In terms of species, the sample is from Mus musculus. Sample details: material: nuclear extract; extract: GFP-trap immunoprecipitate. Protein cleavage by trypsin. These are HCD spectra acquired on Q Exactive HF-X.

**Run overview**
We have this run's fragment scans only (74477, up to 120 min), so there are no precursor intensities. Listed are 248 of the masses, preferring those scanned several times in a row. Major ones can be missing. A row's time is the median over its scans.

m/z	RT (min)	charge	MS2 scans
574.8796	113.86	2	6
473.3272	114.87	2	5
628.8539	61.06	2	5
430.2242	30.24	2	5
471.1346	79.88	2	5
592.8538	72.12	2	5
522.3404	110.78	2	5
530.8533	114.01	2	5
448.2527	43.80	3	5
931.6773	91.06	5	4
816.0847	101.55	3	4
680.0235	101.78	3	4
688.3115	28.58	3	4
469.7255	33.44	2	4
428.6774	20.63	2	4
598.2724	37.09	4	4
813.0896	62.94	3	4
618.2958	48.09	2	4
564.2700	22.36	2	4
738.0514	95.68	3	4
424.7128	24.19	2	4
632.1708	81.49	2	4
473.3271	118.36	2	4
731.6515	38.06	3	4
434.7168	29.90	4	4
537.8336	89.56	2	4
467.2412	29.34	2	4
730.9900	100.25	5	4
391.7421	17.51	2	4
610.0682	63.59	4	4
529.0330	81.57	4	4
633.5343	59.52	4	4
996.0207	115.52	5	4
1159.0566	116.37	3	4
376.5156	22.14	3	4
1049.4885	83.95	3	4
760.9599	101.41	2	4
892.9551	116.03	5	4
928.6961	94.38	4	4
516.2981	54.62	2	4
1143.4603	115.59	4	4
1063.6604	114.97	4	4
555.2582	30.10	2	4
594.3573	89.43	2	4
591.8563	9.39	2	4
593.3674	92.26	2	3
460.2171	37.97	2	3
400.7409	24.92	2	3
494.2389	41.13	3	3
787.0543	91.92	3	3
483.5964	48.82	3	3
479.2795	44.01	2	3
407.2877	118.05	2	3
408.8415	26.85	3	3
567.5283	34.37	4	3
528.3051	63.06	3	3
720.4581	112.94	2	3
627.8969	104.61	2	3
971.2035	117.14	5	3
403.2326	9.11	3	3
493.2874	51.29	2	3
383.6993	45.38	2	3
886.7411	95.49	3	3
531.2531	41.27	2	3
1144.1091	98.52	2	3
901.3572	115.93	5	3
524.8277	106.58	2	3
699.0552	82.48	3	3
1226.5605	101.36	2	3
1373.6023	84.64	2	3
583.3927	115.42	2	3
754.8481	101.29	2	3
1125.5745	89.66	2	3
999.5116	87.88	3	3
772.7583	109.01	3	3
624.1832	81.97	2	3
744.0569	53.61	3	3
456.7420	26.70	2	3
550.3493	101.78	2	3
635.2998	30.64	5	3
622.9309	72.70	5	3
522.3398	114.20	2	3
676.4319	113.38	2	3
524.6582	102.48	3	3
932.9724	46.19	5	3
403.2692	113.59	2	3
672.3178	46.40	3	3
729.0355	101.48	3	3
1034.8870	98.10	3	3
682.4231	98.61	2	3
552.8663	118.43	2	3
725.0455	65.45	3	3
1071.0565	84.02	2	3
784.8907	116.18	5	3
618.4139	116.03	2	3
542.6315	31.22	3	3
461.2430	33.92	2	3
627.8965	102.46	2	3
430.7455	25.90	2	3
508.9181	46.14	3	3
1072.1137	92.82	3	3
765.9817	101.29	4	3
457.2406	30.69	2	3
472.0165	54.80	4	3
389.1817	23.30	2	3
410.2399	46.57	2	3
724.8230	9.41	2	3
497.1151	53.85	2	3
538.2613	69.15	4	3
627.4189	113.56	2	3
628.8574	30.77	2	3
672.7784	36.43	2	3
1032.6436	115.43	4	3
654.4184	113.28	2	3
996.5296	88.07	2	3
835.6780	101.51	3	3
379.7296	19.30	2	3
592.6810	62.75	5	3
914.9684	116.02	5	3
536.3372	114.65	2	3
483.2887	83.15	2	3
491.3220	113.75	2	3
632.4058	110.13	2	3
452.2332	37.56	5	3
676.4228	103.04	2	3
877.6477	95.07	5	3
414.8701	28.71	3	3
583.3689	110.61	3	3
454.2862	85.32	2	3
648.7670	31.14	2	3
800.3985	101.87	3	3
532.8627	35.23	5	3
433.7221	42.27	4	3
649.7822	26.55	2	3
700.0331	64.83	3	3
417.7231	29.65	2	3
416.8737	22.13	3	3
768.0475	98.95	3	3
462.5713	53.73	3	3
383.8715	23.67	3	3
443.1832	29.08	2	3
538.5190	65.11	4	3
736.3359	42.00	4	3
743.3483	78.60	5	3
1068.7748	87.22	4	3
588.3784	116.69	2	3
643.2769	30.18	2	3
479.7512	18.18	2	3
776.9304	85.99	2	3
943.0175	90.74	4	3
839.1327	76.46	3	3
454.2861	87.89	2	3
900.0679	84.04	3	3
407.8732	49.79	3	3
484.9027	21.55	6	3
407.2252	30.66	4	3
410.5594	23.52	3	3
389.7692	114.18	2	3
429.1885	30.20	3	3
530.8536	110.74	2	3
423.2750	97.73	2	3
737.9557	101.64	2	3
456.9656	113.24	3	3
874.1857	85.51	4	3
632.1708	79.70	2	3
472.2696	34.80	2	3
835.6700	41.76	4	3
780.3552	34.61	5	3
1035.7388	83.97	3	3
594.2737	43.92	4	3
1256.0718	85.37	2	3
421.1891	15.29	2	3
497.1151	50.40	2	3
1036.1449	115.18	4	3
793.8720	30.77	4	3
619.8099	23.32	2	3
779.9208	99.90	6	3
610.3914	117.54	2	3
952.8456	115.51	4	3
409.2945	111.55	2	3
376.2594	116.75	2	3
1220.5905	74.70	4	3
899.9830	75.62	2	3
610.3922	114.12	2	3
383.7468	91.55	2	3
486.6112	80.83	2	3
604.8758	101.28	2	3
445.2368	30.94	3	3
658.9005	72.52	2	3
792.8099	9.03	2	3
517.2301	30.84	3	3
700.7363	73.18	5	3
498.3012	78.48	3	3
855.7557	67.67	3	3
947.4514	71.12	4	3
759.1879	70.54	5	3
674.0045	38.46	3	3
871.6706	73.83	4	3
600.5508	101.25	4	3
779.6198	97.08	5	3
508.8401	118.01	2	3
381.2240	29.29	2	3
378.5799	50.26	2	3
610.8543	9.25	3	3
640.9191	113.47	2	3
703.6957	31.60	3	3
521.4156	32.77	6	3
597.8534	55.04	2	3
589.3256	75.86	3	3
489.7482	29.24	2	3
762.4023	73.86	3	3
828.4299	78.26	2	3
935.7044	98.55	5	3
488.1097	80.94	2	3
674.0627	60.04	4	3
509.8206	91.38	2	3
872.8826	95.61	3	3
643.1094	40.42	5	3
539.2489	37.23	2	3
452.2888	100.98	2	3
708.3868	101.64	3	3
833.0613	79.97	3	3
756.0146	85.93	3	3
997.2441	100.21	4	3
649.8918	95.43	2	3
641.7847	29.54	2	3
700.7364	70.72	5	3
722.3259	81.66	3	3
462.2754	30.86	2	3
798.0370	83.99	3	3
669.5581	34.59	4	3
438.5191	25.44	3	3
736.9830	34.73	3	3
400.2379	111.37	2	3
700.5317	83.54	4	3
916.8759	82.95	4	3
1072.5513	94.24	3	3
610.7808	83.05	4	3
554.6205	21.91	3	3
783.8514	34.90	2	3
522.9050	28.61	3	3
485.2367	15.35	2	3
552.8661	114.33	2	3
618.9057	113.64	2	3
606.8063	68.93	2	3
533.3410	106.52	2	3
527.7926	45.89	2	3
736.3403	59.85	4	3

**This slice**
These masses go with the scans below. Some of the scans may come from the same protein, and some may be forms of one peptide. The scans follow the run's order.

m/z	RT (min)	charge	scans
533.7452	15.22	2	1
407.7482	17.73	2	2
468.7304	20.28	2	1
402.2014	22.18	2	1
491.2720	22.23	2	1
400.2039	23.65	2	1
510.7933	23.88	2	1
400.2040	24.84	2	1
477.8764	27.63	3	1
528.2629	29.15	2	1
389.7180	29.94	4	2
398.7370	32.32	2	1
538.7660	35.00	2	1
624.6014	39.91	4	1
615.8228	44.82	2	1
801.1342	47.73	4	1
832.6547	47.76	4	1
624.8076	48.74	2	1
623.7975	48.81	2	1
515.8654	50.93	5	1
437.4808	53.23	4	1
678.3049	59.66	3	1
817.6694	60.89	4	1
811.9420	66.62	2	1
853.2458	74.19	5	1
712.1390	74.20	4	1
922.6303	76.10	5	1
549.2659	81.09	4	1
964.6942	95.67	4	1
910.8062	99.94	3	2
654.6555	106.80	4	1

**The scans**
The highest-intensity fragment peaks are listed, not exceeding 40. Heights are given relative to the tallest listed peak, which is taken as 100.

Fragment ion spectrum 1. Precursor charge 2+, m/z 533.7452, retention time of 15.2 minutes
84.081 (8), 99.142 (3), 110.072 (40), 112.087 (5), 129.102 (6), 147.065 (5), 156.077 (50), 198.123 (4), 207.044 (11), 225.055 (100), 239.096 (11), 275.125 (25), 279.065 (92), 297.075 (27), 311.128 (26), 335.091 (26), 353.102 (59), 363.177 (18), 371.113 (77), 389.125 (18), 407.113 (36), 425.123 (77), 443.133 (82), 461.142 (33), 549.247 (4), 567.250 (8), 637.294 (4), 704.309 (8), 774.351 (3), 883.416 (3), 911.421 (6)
Fragment assignments: none
Plausible peptides: none found

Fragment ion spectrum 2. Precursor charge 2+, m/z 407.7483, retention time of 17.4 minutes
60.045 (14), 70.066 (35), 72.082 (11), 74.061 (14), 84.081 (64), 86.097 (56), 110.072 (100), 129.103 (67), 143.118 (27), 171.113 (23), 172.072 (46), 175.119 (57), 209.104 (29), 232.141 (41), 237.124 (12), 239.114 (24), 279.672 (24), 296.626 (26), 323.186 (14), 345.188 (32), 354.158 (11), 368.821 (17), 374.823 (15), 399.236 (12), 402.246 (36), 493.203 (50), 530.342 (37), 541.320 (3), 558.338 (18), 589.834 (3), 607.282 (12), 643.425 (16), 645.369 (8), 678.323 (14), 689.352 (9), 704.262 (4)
Fragment assignments:
- 72.082: imm. V
- 84.081: imm. K-NH3
- 86.097: imm. L/I
- 172.072: b2
- 175.119: y1
- 399.236: p-NH3^2
- 402.246: y3
- 530.342: y4
- 643.425: y5
Plausible peptides: {"GNLKQVR": "98%"}
Protein: Paraspeckle component 1 (Pspc1, Q8R326)

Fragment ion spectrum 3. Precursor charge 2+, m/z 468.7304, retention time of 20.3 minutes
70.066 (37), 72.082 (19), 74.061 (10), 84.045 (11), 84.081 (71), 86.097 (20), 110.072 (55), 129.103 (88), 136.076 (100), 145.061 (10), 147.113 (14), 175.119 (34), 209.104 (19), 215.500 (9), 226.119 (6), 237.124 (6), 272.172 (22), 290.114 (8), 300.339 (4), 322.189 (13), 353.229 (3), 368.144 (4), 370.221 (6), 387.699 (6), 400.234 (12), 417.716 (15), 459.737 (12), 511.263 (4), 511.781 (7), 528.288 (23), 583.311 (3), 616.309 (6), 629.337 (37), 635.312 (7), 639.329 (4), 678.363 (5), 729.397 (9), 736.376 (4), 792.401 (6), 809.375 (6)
Fragment assignments:
- 70.066: imm. P
- 74.061: imm. T
- 84.045: imm. Q-NH3
- 136.076: imm. Y
- 145.061: b2
- 175.119: y1
- 226.119: QP internal
- 272.172: y2
- 290.114: b3-H2O
- 387.699: y6-H2O^2
- 400.234: y3
- 511.263: y4-NH3
- 528.288: y4
- 629.337: y5
- 792.401: y6
Plausible peptides: {"GSYTQQPR": "99%"}
Protein: Zinc finger protein GLI2 (Gli2, Q0VGT2)

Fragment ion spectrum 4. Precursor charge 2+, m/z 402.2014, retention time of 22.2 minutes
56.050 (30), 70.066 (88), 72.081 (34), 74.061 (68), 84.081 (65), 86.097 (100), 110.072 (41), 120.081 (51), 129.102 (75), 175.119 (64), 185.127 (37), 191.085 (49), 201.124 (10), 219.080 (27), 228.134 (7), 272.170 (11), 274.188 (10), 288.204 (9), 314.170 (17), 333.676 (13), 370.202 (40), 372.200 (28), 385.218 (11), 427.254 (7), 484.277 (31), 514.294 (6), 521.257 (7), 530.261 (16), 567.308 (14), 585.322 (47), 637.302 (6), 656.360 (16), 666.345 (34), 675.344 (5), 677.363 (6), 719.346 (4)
Fragment assignments:
- 74.061: imm. T
- 86.097: imm. L/I
- 185.127: y1
- 191.085: a2
- 219.080: b2
- 314.170: y2
- 370.202: p-CH4SO^2
- 427.254: y3
- 484.277: y4
- 567.308: y5-H2O
- 585.322: y5
- 656.360: y6
Plausible peptides: {"M[Oxidation]ATGLER[Label:13C(6)15N(4)]": "99%"}
Protein: Heterogeneous nuclear ribonucleoprotein M (Hnrnpm, Q9D0E1)

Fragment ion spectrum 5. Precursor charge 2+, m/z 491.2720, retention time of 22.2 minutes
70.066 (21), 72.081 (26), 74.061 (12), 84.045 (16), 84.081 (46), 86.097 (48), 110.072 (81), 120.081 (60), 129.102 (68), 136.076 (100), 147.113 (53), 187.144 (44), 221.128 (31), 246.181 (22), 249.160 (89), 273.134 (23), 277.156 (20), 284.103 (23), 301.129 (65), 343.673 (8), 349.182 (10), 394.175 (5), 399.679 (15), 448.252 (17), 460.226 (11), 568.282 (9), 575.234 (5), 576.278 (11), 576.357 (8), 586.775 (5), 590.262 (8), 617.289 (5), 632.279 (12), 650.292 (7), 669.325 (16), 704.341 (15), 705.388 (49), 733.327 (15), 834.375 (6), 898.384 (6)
Fragment assignments:
- 72.081: imm. V
- 84.045: imm. E-H2O
- 84.081: imm. K-NH3
- 86.097: imm. L/I
- 136.076: imm. Y
- 249.160: a2
- 277.156: b2
- 349.182: y3
- 448.252: y4
- 576.357: y5
- 705.388: y6
Plausible peptides: {"YIEKVSSR": "95%"}
Protein: DNA replication licensing factor MCM2 (Mcm2, P97310)

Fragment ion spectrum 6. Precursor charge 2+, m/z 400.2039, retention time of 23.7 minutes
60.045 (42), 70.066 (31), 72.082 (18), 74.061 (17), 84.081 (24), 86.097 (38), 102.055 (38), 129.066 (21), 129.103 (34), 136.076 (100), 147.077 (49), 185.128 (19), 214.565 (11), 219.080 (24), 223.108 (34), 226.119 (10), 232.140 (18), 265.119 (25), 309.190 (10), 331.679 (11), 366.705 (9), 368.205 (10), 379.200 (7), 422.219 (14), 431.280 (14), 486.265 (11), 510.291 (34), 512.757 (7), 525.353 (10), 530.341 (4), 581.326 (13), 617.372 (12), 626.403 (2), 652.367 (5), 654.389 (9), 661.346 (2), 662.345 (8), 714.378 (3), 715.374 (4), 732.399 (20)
Fragment assignments:
- 70.066: imm. P
- 86.097: imm. L/I
- 185.128: y1
- 219.080: b2
- 226.119: b3-CH4SO
- 368.205: p-CH4SO^2
- 510.291: y4
- 581.326: y5
- 652.367: y6
Plausible peptides: {"M[Oxidation]AAPIDR[Label:13C(6)15N(4)]": "99%"}
Protein: Heterogeneous nuclear ribonucleoprotein M (Hnrnpm, Q9D0E1)

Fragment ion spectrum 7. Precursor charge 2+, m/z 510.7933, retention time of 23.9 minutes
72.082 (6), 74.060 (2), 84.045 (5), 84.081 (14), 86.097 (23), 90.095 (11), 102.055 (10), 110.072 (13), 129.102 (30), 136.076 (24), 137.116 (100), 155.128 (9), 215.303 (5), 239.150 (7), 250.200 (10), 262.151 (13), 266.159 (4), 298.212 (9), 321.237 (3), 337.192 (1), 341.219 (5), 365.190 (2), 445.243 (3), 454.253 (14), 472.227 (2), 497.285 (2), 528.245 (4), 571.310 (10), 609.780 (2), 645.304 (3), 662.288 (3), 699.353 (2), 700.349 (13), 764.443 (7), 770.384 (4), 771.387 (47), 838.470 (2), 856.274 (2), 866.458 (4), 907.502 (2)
Fragment assignments:
- 84.045: imm. E-H2O
- 86.097: imm. L/I
- 102.055: imm. E
- 250.200: b2
- 298.212: y2
- 321.237: b3
- 445.243: y8-H2O^2
- 454.253: y8^2
- 571.310: y5
- 700.349: y6
- 771.387: y7
- 907.502: y8
Plausible peptides: {"LK[Label:13C(6)15N(2)]AEGSEIR[Label:13C(6)15N(4)]": "99%"}
Protein: Protein disulfide-isomerase (P4hb, P09103)

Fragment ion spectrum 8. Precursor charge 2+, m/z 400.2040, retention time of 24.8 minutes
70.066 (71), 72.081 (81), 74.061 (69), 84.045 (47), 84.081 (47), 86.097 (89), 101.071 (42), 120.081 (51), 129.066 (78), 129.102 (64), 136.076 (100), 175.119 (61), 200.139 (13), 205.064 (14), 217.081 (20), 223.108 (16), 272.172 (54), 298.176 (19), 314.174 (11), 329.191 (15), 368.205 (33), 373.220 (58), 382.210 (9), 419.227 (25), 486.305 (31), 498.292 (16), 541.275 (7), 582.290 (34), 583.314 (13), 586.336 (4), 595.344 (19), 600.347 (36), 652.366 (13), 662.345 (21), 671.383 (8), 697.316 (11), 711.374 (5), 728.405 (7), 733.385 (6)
Fragment assignments:
- 70.066: imm. P
- 84.045: imm. E-H2O
- 86.097: imm. L/I
- 205.064: b2
- 298.176: y5^2
- 314.174: y2
- 368.205: p-CH4SO^2
- 498.292: y4
- 595.344: y5
- 652.366: y6
Plausible peptides: {"M[Oxidation]GPAIER[Label:13C(6)15N(4)]": "70%"}
Protein: Heterogeneous nuclear ribonucleoprotein M (Hnrnpm, Q9D0E1) (or a close relative), if the peptide is right

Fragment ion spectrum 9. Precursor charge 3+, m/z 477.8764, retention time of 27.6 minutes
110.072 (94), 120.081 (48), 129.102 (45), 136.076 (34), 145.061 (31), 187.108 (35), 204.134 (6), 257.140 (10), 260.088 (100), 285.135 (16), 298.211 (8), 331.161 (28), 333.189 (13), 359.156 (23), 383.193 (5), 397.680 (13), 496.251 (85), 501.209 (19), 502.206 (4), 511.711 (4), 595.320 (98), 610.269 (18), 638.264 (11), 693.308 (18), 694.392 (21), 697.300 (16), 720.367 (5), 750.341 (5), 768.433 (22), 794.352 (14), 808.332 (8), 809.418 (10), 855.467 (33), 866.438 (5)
Fragment assignments:
- 110.072: imm. H
- 120.081: imm. F
- 129.102: y1-H2O
- 257.140: a2
- 285.135: b2
- 359.156: b6-H2O^2
- 397.680: y7^2
- 501.209: b4
- 511.711: b9-H2O^2
- 610.269: y5
- 638.264: b5
- 697.300: y6
- 794.352: y7
Plausible peptides: {"HFSEHPSMSNMK": "90%"}
Protein: 17S U2 SnRNP complex component HTATSF1 (Htatsf1, Q8BGC0)

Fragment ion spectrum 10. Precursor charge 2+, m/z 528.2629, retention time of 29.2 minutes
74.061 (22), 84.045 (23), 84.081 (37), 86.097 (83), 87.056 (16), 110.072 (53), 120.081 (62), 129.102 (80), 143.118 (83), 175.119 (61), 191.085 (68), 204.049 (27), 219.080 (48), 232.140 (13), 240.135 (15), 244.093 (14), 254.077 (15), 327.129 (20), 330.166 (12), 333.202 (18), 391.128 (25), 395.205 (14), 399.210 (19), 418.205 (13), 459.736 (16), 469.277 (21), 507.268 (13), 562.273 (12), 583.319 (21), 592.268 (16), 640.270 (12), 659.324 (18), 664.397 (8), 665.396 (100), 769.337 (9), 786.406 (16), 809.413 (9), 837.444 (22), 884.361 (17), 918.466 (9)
Fragment assignments:
- 87.056: imm. N
- 191.085: a2
- 219.080: b2
- 244.093: AGD internal
- 327.129: b4-CH4SO
- 333.202: y6^2
- 391.128: b4
- 469.277: y4
- 640.270: b7-H2O
- 665.396: y6
- 837.444: y8
Plausible peptides: {"M[Oxidation]AGDPVANVR[Label:13C(6)15N(4)]": "25%"}
Protein: Serine/threonine-protein phosphatase 2A 65 kDa regulatory subunit A alpha isoform (Ppp2r1a, Q76MZ3), if the peptide is right

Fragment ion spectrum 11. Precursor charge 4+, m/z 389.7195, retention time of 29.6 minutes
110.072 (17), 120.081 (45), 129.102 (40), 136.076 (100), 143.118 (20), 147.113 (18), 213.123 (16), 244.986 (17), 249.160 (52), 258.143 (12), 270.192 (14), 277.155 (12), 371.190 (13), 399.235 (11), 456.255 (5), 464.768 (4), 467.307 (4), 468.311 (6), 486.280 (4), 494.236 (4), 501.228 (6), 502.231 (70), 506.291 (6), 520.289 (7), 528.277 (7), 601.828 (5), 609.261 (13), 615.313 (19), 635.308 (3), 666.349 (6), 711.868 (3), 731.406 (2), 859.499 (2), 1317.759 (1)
Fragment assignments:
- 129.102: y1-H2O
- 147.113: y1
- 258.143: y2-NH3
- 270.192: b2
- 399.235: b3
- 456.255: b7^2
- 520.289: b8^2
- 528.277: b4
Plausible peptides: {"RLEELRNQELQK": "90%"}
Protein: Paraspeckle component 1 (Pspc1, Q8R326)

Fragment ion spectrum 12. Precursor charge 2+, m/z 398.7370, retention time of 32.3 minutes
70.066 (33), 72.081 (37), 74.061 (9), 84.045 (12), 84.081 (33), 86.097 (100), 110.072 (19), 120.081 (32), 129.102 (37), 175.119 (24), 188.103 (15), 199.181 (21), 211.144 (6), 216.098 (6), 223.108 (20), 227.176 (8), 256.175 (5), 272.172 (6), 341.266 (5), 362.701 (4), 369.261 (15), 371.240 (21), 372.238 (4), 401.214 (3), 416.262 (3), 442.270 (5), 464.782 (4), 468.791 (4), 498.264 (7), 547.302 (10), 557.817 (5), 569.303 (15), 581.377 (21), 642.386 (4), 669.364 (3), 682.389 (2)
Fragment assignments:
- 70.066: imm. P
- 72.081: imm. V
- 74.061: imm. T
- 86.097: imm. L/I
- 175.119: y1
- 188.103: a2
- 211.144: PI internal
- 216.098: b2
- 256.175: y2-H2O
- 371.240: y3
- 581.377: y5
Plausible peptides: {"NTPIPVR": "50%"}

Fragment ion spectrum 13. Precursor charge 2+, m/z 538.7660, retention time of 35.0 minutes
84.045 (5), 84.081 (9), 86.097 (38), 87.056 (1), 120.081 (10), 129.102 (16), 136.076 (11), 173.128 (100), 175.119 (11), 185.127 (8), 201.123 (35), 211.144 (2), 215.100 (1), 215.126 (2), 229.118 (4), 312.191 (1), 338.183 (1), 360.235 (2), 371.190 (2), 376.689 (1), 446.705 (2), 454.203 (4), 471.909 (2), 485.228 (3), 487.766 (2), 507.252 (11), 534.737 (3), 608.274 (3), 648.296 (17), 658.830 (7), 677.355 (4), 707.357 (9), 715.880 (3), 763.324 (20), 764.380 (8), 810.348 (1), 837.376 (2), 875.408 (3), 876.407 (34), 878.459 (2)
Fragment assignments:
- 84.045: imm. E-H2O
- 86.097: imm. L/I
- 87.056: imm. N
- 136.076: imm. Y
- 173.128: a2
- 185.127: y1
- 201.123: b2
- 229.118: ID internal
- 371.190: y3
- 485.228: y4
- 648.296: y5
- 763.324: y6
- 876.407: y7
Plausible peptides: {"TVIDYNGER[Label:13C(6)15N(4)]": "99%"}
Protein: Protein disulfide-isomerase (P4hb, P09103)

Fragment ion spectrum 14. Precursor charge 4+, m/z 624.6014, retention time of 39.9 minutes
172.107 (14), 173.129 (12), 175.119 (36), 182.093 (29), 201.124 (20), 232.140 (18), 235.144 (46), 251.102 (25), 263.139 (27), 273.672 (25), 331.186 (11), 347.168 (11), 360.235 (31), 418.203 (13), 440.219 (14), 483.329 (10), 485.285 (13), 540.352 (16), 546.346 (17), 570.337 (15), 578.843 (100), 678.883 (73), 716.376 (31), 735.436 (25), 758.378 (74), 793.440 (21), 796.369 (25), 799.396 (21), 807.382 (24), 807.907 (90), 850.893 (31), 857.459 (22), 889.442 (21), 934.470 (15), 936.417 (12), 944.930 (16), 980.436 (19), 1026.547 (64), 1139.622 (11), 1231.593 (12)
Fragment assignments:
- 483.329: b4
- 540.352: b5
- 578.843: y10^2
- 678.883: y12^2
- 857.459: y15^2
- 1026.547: b9
- 1139.622: b10
Plausible peptides: {"KLQLGIEEDLAEPSKSQTRKPK": "90%"}
Protein: Ubiquitin carboxyl-terminal hydrolase 48 (Usp48, A2ALR9)

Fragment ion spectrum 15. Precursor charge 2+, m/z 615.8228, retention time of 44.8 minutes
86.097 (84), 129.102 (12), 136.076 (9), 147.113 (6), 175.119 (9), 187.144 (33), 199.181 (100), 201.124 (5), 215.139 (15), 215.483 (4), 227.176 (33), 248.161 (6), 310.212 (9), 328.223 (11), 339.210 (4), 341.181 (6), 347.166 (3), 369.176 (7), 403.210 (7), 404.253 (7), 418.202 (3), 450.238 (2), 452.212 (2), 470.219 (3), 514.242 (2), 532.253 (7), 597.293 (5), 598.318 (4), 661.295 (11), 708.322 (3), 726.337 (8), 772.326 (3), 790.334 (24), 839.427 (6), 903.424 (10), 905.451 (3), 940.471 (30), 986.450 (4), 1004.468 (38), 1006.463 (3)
Fragment assignments:
- 86.097: imm. L/I
- 187.144: IT-CO internal
- 199.181: a2
- 215.139: IT internal
- 227.176: b2
- 310.212: b3-H2O
- 328.223: b3
- 339.210: y3-CH4SO
- 403.210: y3
- 452.212: y7^2
- 514.242: y4-H2O
- 532.253: y4
- 597.293: y5-CH4SO
- 661.295: y5
- 726.337: y6-CH4SO
- 772.326: y6-H2O
- 790.334: y6
- 839.427: y7-CH4SO
- 903.424: y7
- 940.471: y8-CH4SO
- 986.450: y8-H2O
- 1004.468: y8
Plausible peptides: {"LITLEEEM[Oxidation]TK[Label:13C(6)15N(2)]": "99%"}
Protein: Protein disulfide-isomerase (P4hb, P09103)

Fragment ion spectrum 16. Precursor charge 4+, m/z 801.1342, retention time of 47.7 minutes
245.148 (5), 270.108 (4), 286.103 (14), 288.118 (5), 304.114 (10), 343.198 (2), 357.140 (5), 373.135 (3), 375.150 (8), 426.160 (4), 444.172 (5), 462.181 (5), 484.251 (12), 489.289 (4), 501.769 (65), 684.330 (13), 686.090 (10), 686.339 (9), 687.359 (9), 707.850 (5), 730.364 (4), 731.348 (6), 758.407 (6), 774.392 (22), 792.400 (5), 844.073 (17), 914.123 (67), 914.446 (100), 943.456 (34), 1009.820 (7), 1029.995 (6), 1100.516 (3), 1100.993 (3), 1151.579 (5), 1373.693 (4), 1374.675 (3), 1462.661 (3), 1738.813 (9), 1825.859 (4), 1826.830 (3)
Fragment assignments:
- 245.148: y4^2
- 270.108: SEA-H2O internal
- 286.103: b3-H2O
- 288.118: SEA internal
- 304.114: b3
- 357.140: b4-H2O
- 375.150: b4
- 444.172: b5-H2O
- 462.181: b5
- 489.289: y4
- 501.769: y9^2
- 684.330: y12^2
- 687.359: y6-H2O
- 774.392: y7-H2O
- 792.400: y7
- 844.073: y24^3
- 914.123: y26^3
Plausible peptides: {"SSEASPLGGLRPHNASSADSYDPISTDASRR": "90%"}
Protein: Zinc finger protein GLI2 (Gli2, Q0VGT2)

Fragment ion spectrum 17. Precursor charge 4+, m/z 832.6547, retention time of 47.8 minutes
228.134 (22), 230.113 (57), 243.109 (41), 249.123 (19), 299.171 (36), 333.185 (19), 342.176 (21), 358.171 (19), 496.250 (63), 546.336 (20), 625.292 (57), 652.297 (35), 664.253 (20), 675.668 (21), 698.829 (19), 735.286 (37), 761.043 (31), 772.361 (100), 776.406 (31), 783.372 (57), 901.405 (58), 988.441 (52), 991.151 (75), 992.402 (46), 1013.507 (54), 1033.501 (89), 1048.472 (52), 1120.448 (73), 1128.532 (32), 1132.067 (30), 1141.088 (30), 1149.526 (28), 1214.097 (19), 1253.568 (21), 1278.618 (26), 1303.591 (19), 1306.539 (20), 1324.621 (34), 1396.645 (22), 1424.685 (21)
Fragment assignments:
- 230.113: b2
- 249.123: TF internal
- 333.185: y3
- 358.171: b3
- 496.250: y4
- 625.292: y5
- 652.297: y11^2
- 675.668: b16^3
- 772.361: y6
- 901.405: y7
- 1033.501: y25^3
- 1048.472: y8
- 1149.526: y9
- 1214.097: b20^2
- 1278.618: b21^2
- 1303.591: y11
Plausible peptides: {"TQQYHKEREQPPRFAQPGTFEFEYASR": "90%"}
Protein: Paraspeckle component 1 (Pspc1, Q8R326)

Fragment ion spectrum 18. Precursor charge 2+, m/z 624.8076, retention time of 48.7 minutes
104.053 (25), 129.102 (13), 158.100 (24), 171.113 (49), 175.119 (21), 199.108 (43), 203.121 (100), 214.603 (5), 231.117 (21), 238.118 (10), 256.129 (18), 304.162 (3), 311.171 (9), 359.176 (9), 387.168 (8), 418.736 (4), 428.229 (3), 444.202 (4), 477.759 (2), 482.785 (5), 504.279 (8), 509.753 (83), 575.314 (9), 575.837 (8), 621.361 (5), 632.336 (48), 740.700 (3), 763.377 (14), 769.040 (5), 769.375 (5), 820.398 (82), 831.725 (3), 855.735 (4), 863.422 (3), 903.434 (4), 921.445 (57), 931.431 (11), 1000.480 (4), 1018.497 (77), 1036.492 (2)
Fragment assignments:
- 104.053: imm. M
- 171.113: PT-CO internal
- 175.119: y1
- 199.108: PT internal
- 203.121: a2
- 231.117: b2
- 238.118: PTG-H2O internal
- 256.129: PTG internal
- 304.162: y2
- 387.168: PTGM internal
- 504.279: y4
- 509.753: y10^2
- 575.314: y5
- 632.336: y6
- 763.377: y7
- 820.398: y8
- 903.434: y9-H2O
- 921.445: y9
- 1000.480: y10-H2O
- 1018.497: y10
Plausible peptides: {"MVPTGMGASLER": "99%"}
Protein: Heterogeneous nuclear ribonucleoprotein M (Hnrnpm, Q9D0E1)

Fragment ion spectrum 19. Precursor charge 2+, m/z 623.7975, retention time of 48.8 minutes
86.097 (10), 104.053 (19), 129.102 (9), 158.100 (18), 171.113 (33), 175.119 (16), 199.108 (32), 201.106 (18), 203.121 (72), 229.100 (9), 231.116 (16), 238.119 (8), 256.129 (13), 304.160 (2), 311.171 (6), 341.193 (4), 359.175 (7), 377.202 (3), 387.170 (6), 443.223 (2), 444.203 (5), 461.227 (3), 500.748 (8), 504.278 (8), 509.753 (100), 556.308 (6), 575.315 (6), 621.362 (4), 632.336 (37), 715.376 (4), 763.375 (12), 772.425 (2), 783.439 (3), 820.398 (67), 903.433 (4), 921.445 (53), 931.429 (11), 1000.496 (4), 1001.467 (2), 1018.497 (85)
Fragment assignments: none
Plausible peptides: no confident match

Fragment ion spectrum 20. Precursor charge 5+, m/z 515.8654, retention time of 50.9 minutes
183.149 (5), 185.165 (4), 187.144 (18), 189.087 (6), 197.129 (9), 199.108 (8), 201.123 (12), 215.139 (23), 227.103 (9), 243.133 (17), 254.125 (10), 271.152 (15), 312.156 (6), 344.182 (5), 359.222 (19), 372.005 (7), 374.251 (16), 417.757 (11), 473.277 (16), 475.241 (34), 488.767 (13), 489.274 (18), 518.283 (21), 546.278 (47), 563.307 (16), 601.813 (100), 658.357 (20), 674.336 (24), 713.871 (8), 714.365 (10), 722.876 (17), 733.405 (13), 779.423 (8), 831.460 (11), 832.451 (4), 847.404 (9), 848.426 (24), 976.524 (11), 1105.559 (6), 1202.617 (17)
Fragment assignments:
- 187.144: TI-CO internal
- 197.129: TI-H2O internal
- 199.108: PE-CO internal
- 215.139: TI internal
- 227.103: PE internal
- 243.133: IE internal
- 254.125: b2-NH3
- 271.152: b2
- 344.182: TIE internal
- 374.251: y3
- 475.241: b4
- 488.767: y8^2
- 489.274: y4
- 518.283: a5
- 546.278: b5
- 601.813: y10^2
- 658.357: y11^2
- 674.336: b6
- 713.871: y12-H2O^2
- 714.365: y12-NH3^2
- 722.876: y12^2
- 733.405: y6
- 779.423: y13^2
- 848.426: y7
- 976.524: y8
- 1105.559: y9
- 1202.617: y10
Plausible peptides: {"NRFGAQQDTIEIPEKDLMDKAR": "99%"}
Protein: DNA replication licensing factor MCM2 (Mcm2, P97310)

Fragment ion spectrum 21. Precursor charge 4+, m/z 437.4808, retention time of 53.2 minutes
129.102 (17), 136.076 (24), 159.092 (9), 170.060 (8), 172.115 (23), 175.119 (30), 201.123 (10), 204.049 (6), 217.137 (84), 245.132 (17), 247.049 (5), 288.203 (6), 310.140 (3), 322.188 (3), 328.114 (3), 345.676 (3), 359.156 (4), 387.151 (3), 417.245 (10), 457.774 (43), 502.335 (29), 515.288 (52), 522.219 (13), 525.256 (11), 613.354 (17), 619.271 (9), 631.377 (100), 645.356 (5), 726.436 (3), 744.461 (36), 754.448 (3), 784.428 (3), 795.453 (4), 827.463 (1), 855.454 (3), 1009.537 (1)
Fragment assignments:
- 136.076: imm. Y
- 175.119: y1
- 310.140: b5^2
- 328.114: DDP internal
- 359.156: KDD internal
- 417.245: y3
- 457.774: y7^2
- 515.288: y8^2
- 522.219: b4
- 613.354: y10^2
- 619.271: b5
- 645.356: y5
- 784.428: y6-NH3
Plausible peptides: {"YKDDPVDLRLDIER": "99%"}
Protein: Thyroid hormone receptor-associated protein 3 (Thrap3, Q569Z6)

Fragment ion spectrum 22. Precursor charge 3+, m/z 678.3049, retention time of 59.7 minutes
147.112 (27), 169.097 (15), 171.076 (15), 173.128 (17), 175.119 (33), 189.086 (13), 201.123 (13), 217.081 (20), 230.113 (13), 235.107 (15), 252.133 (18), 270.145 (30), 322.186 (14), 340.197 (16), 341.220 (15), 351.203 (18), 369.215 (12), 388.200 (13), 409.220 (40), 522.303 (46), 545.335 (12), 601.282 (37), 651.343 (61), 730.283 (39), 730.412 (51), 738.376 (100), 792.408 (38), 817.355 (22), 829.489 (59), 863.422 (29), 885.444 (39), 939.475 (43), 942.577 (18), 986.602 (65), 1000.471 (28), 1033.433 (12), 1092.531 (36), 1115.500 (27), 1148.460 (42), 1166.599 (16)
Fragment assignments:
- 171.076: ST-H2O internal
- 173.128: LS-CO internal
- 175.119: y1
- 189.086: ST internal
- 201.123: LS internal
- 217.081: ES internal
- 235.107: FS internal
- 322.186: y2
- 409.220: y3
- 522.303: y4
- 601.282: b5
- 651.343: y5
- 738.376: y6
- 817.355: b7
- 885.444: y7
- 1000.471: y8
- 1033.433: b9
- 1115.500: y9
- 1148.460: b10
Plausible peptides: {"RWSGNESTDDFSELSFR": "99%"}
Protein: Leucine-rich repeat and calponin homology domain-containing protein 4 (Lrch4, Q921G6)
Looks chimeric with: VRDTYLDTQIVGQTGVIR (3+, m/z 678.70): y8 829.489, b7 863.422, y9 942.577, b9 1092.531

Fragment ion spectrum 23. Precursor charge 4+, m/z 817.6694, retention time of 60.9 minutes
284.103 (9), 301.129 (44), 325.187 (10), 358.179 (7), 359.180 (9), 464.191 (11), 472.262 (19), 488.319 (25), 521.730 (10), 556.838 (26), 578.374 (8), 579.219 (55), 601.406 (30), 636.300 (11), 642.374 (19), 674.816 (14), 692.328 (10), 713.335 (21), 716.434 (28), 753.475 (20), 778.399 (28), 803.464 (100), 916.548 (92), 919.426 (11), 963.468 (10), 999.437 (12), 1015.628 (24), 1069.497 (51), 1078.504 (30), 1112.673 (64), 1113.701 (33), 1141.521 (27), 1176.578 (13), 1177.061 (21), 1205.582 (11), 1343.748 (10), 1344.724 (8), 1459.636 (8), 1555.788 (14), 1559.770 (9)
Fragment assignments:
- 301.129: b2
- 464.191: b3
- 488.319: y4
- 556.838: y10^2
- 579.219: b4
- 601.406: y5
- 716.434: y6
- 803.464: y7
- 916.548: y8
- 999.437: b8
- 1015.628: y9
- 1069.497: b20-H2O^2
- 1078.504: b20^2
- 1112.673: y10
- 1176.578: b22^2
- 1343.748: y13
- 1459.636: b12
Plausible peptides: {"YHYDPHSVHSVHGPPTLSGSPVISDISLIR": "90%"}
Protein: Zinc finger protein GLI2 (Gli2, Q0VGT2)

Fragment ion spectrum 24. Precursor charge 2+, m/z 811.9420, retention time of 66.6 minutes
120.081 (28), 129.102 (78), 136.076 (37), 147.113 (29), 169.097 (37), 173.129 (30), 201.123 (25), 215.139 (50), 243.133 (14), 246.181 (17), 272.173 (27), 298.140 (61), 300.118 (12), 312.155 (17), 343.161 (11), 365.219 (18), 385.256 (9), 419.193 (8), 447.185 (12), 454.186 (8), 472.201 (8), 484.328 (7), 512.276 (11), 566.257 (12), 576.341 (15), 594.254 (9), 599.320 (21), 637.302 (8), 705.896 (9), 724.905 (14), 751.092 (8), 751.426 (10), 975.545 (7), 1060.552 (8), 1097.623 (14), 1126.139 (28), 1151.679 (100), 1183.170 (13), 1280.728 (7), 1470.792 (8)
Fragment assignments:
- 272.173: y2
- 298.140: PAE internal
- 343.161: b4
- 385.256: y3
- 454.186: b5-H2O
- 472.201: b5
- 484.328: y4
- 576.341: y10^2
- 724.905: y13^2
- 1151.679: y10
- 1280.728: y11
Plausible peptides: {"SSPAEPELNTIVIPR": "90%"}
Protein: Sentrin-specific protease 6 (Senp6, Q6P7W0)

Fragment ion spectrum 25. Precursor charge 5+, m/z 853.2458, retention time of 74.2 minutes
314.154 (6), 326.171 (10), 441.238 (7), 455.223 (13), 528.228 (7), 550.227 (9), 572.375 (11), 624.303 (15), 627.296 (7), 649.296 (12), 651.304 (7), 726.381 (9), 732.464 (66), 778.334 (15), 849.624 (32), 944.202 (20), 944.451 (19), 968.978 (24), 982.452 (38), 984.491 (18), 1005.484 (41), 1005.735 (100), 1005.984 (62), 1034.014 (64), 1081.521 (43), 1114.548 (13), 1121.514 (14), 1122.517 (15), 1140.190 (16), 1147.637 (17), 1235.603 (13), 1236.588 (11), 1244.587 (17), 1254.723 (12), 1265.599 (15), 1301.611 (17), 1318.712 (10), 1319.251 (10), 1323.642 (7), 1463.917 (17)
Fragment assignments:
- 326.171: PEV internal
- 455.223: b3
- 528.228: PTAEE internal
- 572.375: y5
- 627.296: PTAEEV internal
- 651.304: b11^2
- 732.464: y13^2
- 982.452: b8
- 1081.521: b9
- 1244.587: b10
- 1301.611: b11
- 1318.712: y23^2
- 1463.917: y13
Plausible peptides: {"KYYPTAEEVYGPEVETIVQEEDTQPLTEPIIKPVKTK": "60%"}
Protein: 116 kDa U5 small nuclear ribonucleoprotein component (Eftud2, O08810), if the peptide is right

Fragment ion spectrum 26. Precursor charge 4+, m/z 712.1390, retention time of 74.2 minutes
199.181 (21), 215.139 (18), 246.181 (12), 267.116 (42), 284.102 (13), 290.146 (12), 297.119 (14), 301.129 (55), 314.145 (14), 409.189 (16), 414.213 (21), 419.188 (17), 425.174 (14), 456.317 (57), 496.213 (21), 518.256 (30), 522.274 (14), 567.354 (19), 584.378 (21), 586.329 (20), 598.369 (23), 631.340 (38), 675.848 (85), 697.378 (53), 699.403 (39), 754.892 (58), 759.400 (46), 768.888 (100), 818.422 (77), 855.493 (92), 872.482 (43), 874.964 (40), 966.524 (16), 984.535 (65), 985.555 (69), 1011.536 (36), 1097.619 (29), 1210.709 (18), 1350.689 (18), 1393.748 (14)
Fragment assignments:
- 246.181: y2
- 301.129: b2
- 414.213: b3
- 456.317: y4
- 567.354: y5-NH3
- 584.378: y5
- 675.848: b12^2
- 699.403: y6
- 768.888: b13^2
- 818.422: b14^2
- 855.493: y8
- 874.964: b15^2
- 966.524: y9-H2O
- 984.535: y9
- 1011.536: b8
- 1097.619: y10
- 1210.709: y11
- 1350.689: b12
Plausible peptides: {"YHIEVNRVPAGNWVLIEGVDQPIVK": "99%"}
Protein: 116 kDa U5 small nuclear ribonucleoprotein component (Eftud2, O08810)

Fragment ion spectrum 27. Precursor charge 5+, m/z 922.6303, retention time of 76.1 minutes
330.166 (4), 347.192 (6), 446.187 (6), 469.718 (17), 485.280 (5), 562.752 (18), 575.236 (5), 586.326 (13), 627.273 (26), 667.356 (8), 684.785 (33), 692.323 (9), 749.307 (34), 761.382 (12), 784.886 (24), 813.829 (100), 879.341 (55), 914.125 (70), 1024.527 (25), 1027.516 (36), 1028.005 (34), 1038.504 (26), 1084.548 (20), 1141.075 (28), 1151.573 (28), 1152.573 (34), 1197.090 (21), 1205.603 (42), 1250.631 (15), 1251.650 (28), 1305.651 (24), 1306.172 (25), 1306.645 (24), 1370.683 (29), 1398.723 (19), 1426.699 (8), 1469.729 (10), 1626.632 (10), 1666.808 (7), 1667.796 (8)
Fragment assignments:
- 330.166: IES internal
- 469.718: b8^2
- 562.752: b10^2
- 627.273: b11^2
- 684.785: b12^2
- 749.307: b13^2
- 784.886: y14^2
- 813.829: b14^2
- 879.341: b15^2
- 1027.516: y18^2
- 1141.075: y20^2
- 1197.090: y21-NH3^2
- 1205.603: y21^2
- 1305.651: y23^2
- 1426.699: y25^2
- 1626.632: b14
Plausible peptides: {"HVERATEDGEEDEEMIESIENLEDLKGHSVREWVSMAGPR": "90%"}
Protein: DNA replication licensing factor MCM2 (Mcm2, P97310)

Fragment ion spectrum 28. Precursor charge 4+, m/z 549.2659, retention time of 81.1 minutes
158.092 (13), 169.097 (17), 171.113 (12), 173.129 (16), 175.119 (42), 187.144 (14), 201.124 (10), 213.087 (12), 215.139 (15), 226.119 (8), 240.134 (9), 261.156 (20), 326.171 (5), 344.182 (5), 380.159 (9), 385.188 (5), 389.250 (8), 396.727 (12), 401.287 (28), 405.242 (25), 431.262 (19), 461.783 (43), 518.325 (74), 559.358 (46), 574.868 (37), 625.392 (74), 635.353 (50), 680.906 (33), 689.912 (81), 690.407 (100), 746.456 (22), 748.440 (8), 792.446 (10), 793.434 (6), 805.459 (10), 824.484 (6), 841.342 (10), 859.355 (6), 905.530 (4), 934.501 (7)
Fragment assignments:
- 171.113: b2
- 261.156: y2
- 431.262: y4
- 635.353: y6
- 748.440: y7
- 805.459: y8
- 934.501: y9
Plausible peptides: {"GIGMGNLGPAGMGM[Oxidation]EGIGFGINK": "35%", "GIGMGNLGPAGM[Oxidation]GMEGIGFGINK": "30%", "GIGM[Oxidation]GNLGPAGMGMEGIGFGINK": "25%"}
The fragments leave the site open.
Protein: Heterogeneous nuclear ribonucleoprotein M (Hnrnpm, Q9D0E1)

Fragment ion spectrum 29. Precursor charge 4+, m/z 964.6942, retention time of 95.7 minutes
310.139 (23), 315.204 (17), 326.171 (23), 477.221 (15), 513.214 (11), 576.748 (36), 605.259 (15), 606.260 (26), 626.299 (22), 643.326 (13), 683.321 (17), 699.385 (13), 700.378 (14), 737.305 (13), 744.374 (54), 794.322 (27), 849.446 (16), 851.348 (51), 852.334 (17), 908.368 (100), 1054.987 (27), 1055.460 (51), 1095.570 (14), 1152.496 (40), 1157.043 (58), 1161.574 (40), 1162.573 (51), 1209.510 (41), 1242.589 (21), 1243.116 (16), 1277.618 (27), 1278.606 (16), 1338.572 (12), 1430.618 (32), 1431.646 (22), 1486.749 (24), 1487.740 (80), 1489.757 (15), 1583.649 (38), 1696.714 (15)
Fragment assignments:
- 477.221: y4
- 513.214: b6-NH3
- 576.748: y11^2
- 605.259: y12^2
- 606.260: y5
- 626.299: b7-NH3
- 643.326: b7
- 683.321: b8-NH3
- 737.305: y6
- 794.322: y7
- 851.348: y8
- 908.368: y9
- 1054.987: y21^2
- 1055.460: y10
- 1152.496: y11
- 1157.043: y23^2
- 1209.510: y12
- 1338.572: y13
- 1430.618: b16
- 1583.649: y16
- 1696.714: y17
Plausible peptides: {"GIGMGNLGPAGMGMEGIGFGINKIGGMEGPFGGGMENMGR": "90%"}
Protein: Heterogeneous nuclear ribonucleoprotein M (Hnrnpm, Q9D0E1)

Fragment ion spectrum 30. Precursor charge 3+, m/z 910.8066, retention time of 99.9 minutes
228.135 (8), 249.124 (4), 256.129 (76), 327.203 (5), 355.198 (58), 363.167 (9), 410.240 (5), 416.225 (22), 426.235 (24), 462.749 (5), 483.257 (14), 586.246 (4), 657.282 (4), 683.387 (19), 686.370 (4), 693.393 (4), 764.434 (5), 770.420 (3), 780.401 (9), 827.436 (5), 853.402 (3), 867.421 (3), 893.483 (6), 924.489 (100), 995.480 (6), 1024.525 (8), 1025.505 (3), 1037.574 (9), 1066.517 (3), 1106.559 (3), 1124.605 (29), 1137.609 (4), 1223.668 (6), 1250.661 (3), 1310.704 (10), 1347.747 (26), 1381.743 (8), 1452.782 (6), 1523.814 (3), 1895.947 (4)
Fragment assignments:
- 228.135: a3
- 256.129: b3
- 327.203: a4
- 355.198: b4
- 410.240: PLAAG internal
- 416.225: y4
- 426.235: b5
- 462.749: y10^2
- 483.257: b6
- 683.387: y7
- 693.393: b8
- 764.434: b9
- 770.420: y8
- 827.436: y9
- 924.489: y10
- 1037.574: y11
- 1124.605: y12
- 1223.668: y13
- 1310.704: y14
- 1381.743: y15
- 1452.782: y16
- 1523.814: y17
- 1895.947: y21
Plausible peptides: {"[Acetyl]-AAAVAGPLAAGGEEAAASVSLPGSPGLPGSR": "99%"}
Protein: Leucine-rich repeat and calponin homology domain-containing protein 4 (Lrch4, Q921G6)

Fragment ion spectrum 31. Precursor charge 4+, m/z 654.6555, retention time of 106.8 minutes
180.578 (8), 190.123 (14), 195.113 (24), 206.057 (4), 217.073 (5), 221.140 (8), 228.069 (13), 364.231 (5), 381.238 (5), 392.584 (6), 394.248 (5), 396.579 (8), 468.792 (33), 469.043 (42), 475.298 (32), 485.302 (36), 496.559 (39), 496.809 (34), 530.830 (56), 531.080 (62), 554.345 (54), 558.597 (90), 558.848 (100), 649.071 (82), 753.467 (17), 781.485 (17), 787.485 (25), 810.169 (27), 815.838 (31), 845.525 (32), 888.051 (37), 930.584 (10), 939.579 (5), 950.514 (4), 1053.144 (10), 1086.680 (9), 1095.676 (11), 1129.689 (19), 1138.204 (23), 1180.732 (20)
Fragment assignments: none
Plausible peptides: no confident match

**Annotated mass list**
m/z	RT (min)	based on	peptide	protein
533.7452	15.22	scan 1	unknown	-
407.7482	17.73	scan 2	GNLKQVR	Pspc1
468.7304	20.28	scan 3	GSYTQQPR	Gli2
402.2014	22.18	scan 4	M[Oxidation]ATGLER[Label:13C(6)15N(4)]	Hnrnpm
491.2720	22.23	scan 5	YIEKVSSR	Mcm2
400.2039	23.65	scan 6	M[Oxidation]AAPIDR[Label:13C(6)15N(4)]	Hnrnpm
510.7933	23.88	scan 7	LK[Label:13C(6)15N(2)]AEGSEIR[Label:13C(6)15N(4)]	P4hb
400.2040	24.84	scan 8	M[Oxidation]GPAIER[Label:13C(6)15N(4)] (uncertain)	Hnrnpm (or a close relative), if the peptide is right
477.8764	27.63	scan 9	HFSEHPSMSNMK	Htatsf1
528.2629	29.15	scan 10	M[Oxidation]AGDPVANVR[Label:13C(6)15N(4)] (only a guess)	Ppp2r1a, if the peptide is right
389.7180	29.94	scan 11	RLEELRNQELQK	Pspc1
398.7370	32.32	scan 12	NTPIPVR (only a guess)	-
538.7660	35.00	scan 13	TVIDYNGER[Label:13C(6)15N(4)]	P4hb
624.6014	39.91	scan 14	KLQLGIEEDLAEPSKSQTRKPK	Usp48
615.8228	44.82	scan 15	LITLEEEM[Oxidation]TK[Label:13C(6)15N(2)]	P4hb
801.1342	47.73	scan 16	SSEASPLGGLRPHNASSADSYDPISTDASRR	Gli2
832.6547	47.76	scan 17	TQQYHKEREQPPRFAQPGTFEFEYASR	Pspc1
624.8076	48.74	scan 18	MVPTGMGASLER	Hnrnpm
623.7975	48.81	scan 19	unknown	-
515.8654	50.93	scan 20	NRFGAQQDTIEIPEKDLMDKAR	Mcm2
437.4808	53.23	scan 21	YKDDPVDLRLDIER	Thrap3
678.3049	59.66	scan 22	RWSGNESTDDFSELSFR	Lrch4
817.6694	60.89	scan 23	YHYDPHSVHSVHGPPTLSGSPVISDISLIR	Gli2
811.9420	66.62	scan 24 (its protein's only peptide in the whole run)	SSPAEPELNTIVIPR	Senp6 (rests on one peptide)
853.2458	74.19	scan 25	KYYPTAEEVYGPEVETIVQEEDTQPLTEPIIKPVKTK (uncertain)	Eftud2, if the peptide is right
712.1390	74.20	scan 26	YHIEVNRVPAGNWVLIEGVDQPIVK	Eftud2
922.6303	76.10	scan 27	HVERATEDGEEDEEMIESIENLEDLKGHSVREWVSMAGPR	Mcm2
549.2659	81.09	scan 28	GIGMGNLGPAGMGM[Oxidation]EGIGFGINK (site uncertain)	Hnrnpm
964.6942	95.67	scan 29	GIGMGNLGPAGMGMEGIGFGINKIGGMEGPFGGGMENMGR	Hnrnpm
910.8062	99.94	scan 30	[Acetyl]-AAAVAGPLAAGGEEAAASVSLPGSPGLPGSR	Lrch4
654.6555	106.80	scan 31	unknown	-

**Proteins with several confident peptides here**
- Scans 2, 11 and 17: 3 peptides of Paraspeckle component 1 (Pspc1, Q8R326). These scans cover residues 5-11, 251-277 and 332-343 of its 523 residues.
- Scans 3, 16 and 23: 3 peptides of Zinc finger protein GLI2 (Gli2, Q0VGT2). These scans cover residues 69-98, 816-846 and 1202-1209 of its 1544 residues.
- Scans 4, 6, 18, 28 and 29: 5 peptides of Heterogeneous nuclear ribonucleoprotein M (Hnrnpm, Q9D0E1). These scans cover residues 322-361, 496-502, 531-542 and 550-556 of its 729 residues. Scan 8 may belong here too.
- Scans 5, 20 and 27: 3 peptides of DNA replication licensing factor MCM2 (Mcm2, P97310). These scans cover residues 153-192, 535-542 and 849-870 of its 904 residues.
- Scans 7, 13 and 15: 3 peptides of Protein disulfide-isomerase (P4hb, P09103). These scans cover residues 72-80, 319-328 and 455-463 of its 509 residues.
- Scans 22 and 30: 2 peptides of Leucine-rich repeat and calponin homology domain-containing protein 4 (Lrch4, Q921G6). These scans cover residues 2-32 and 311-327 of its 680 residues.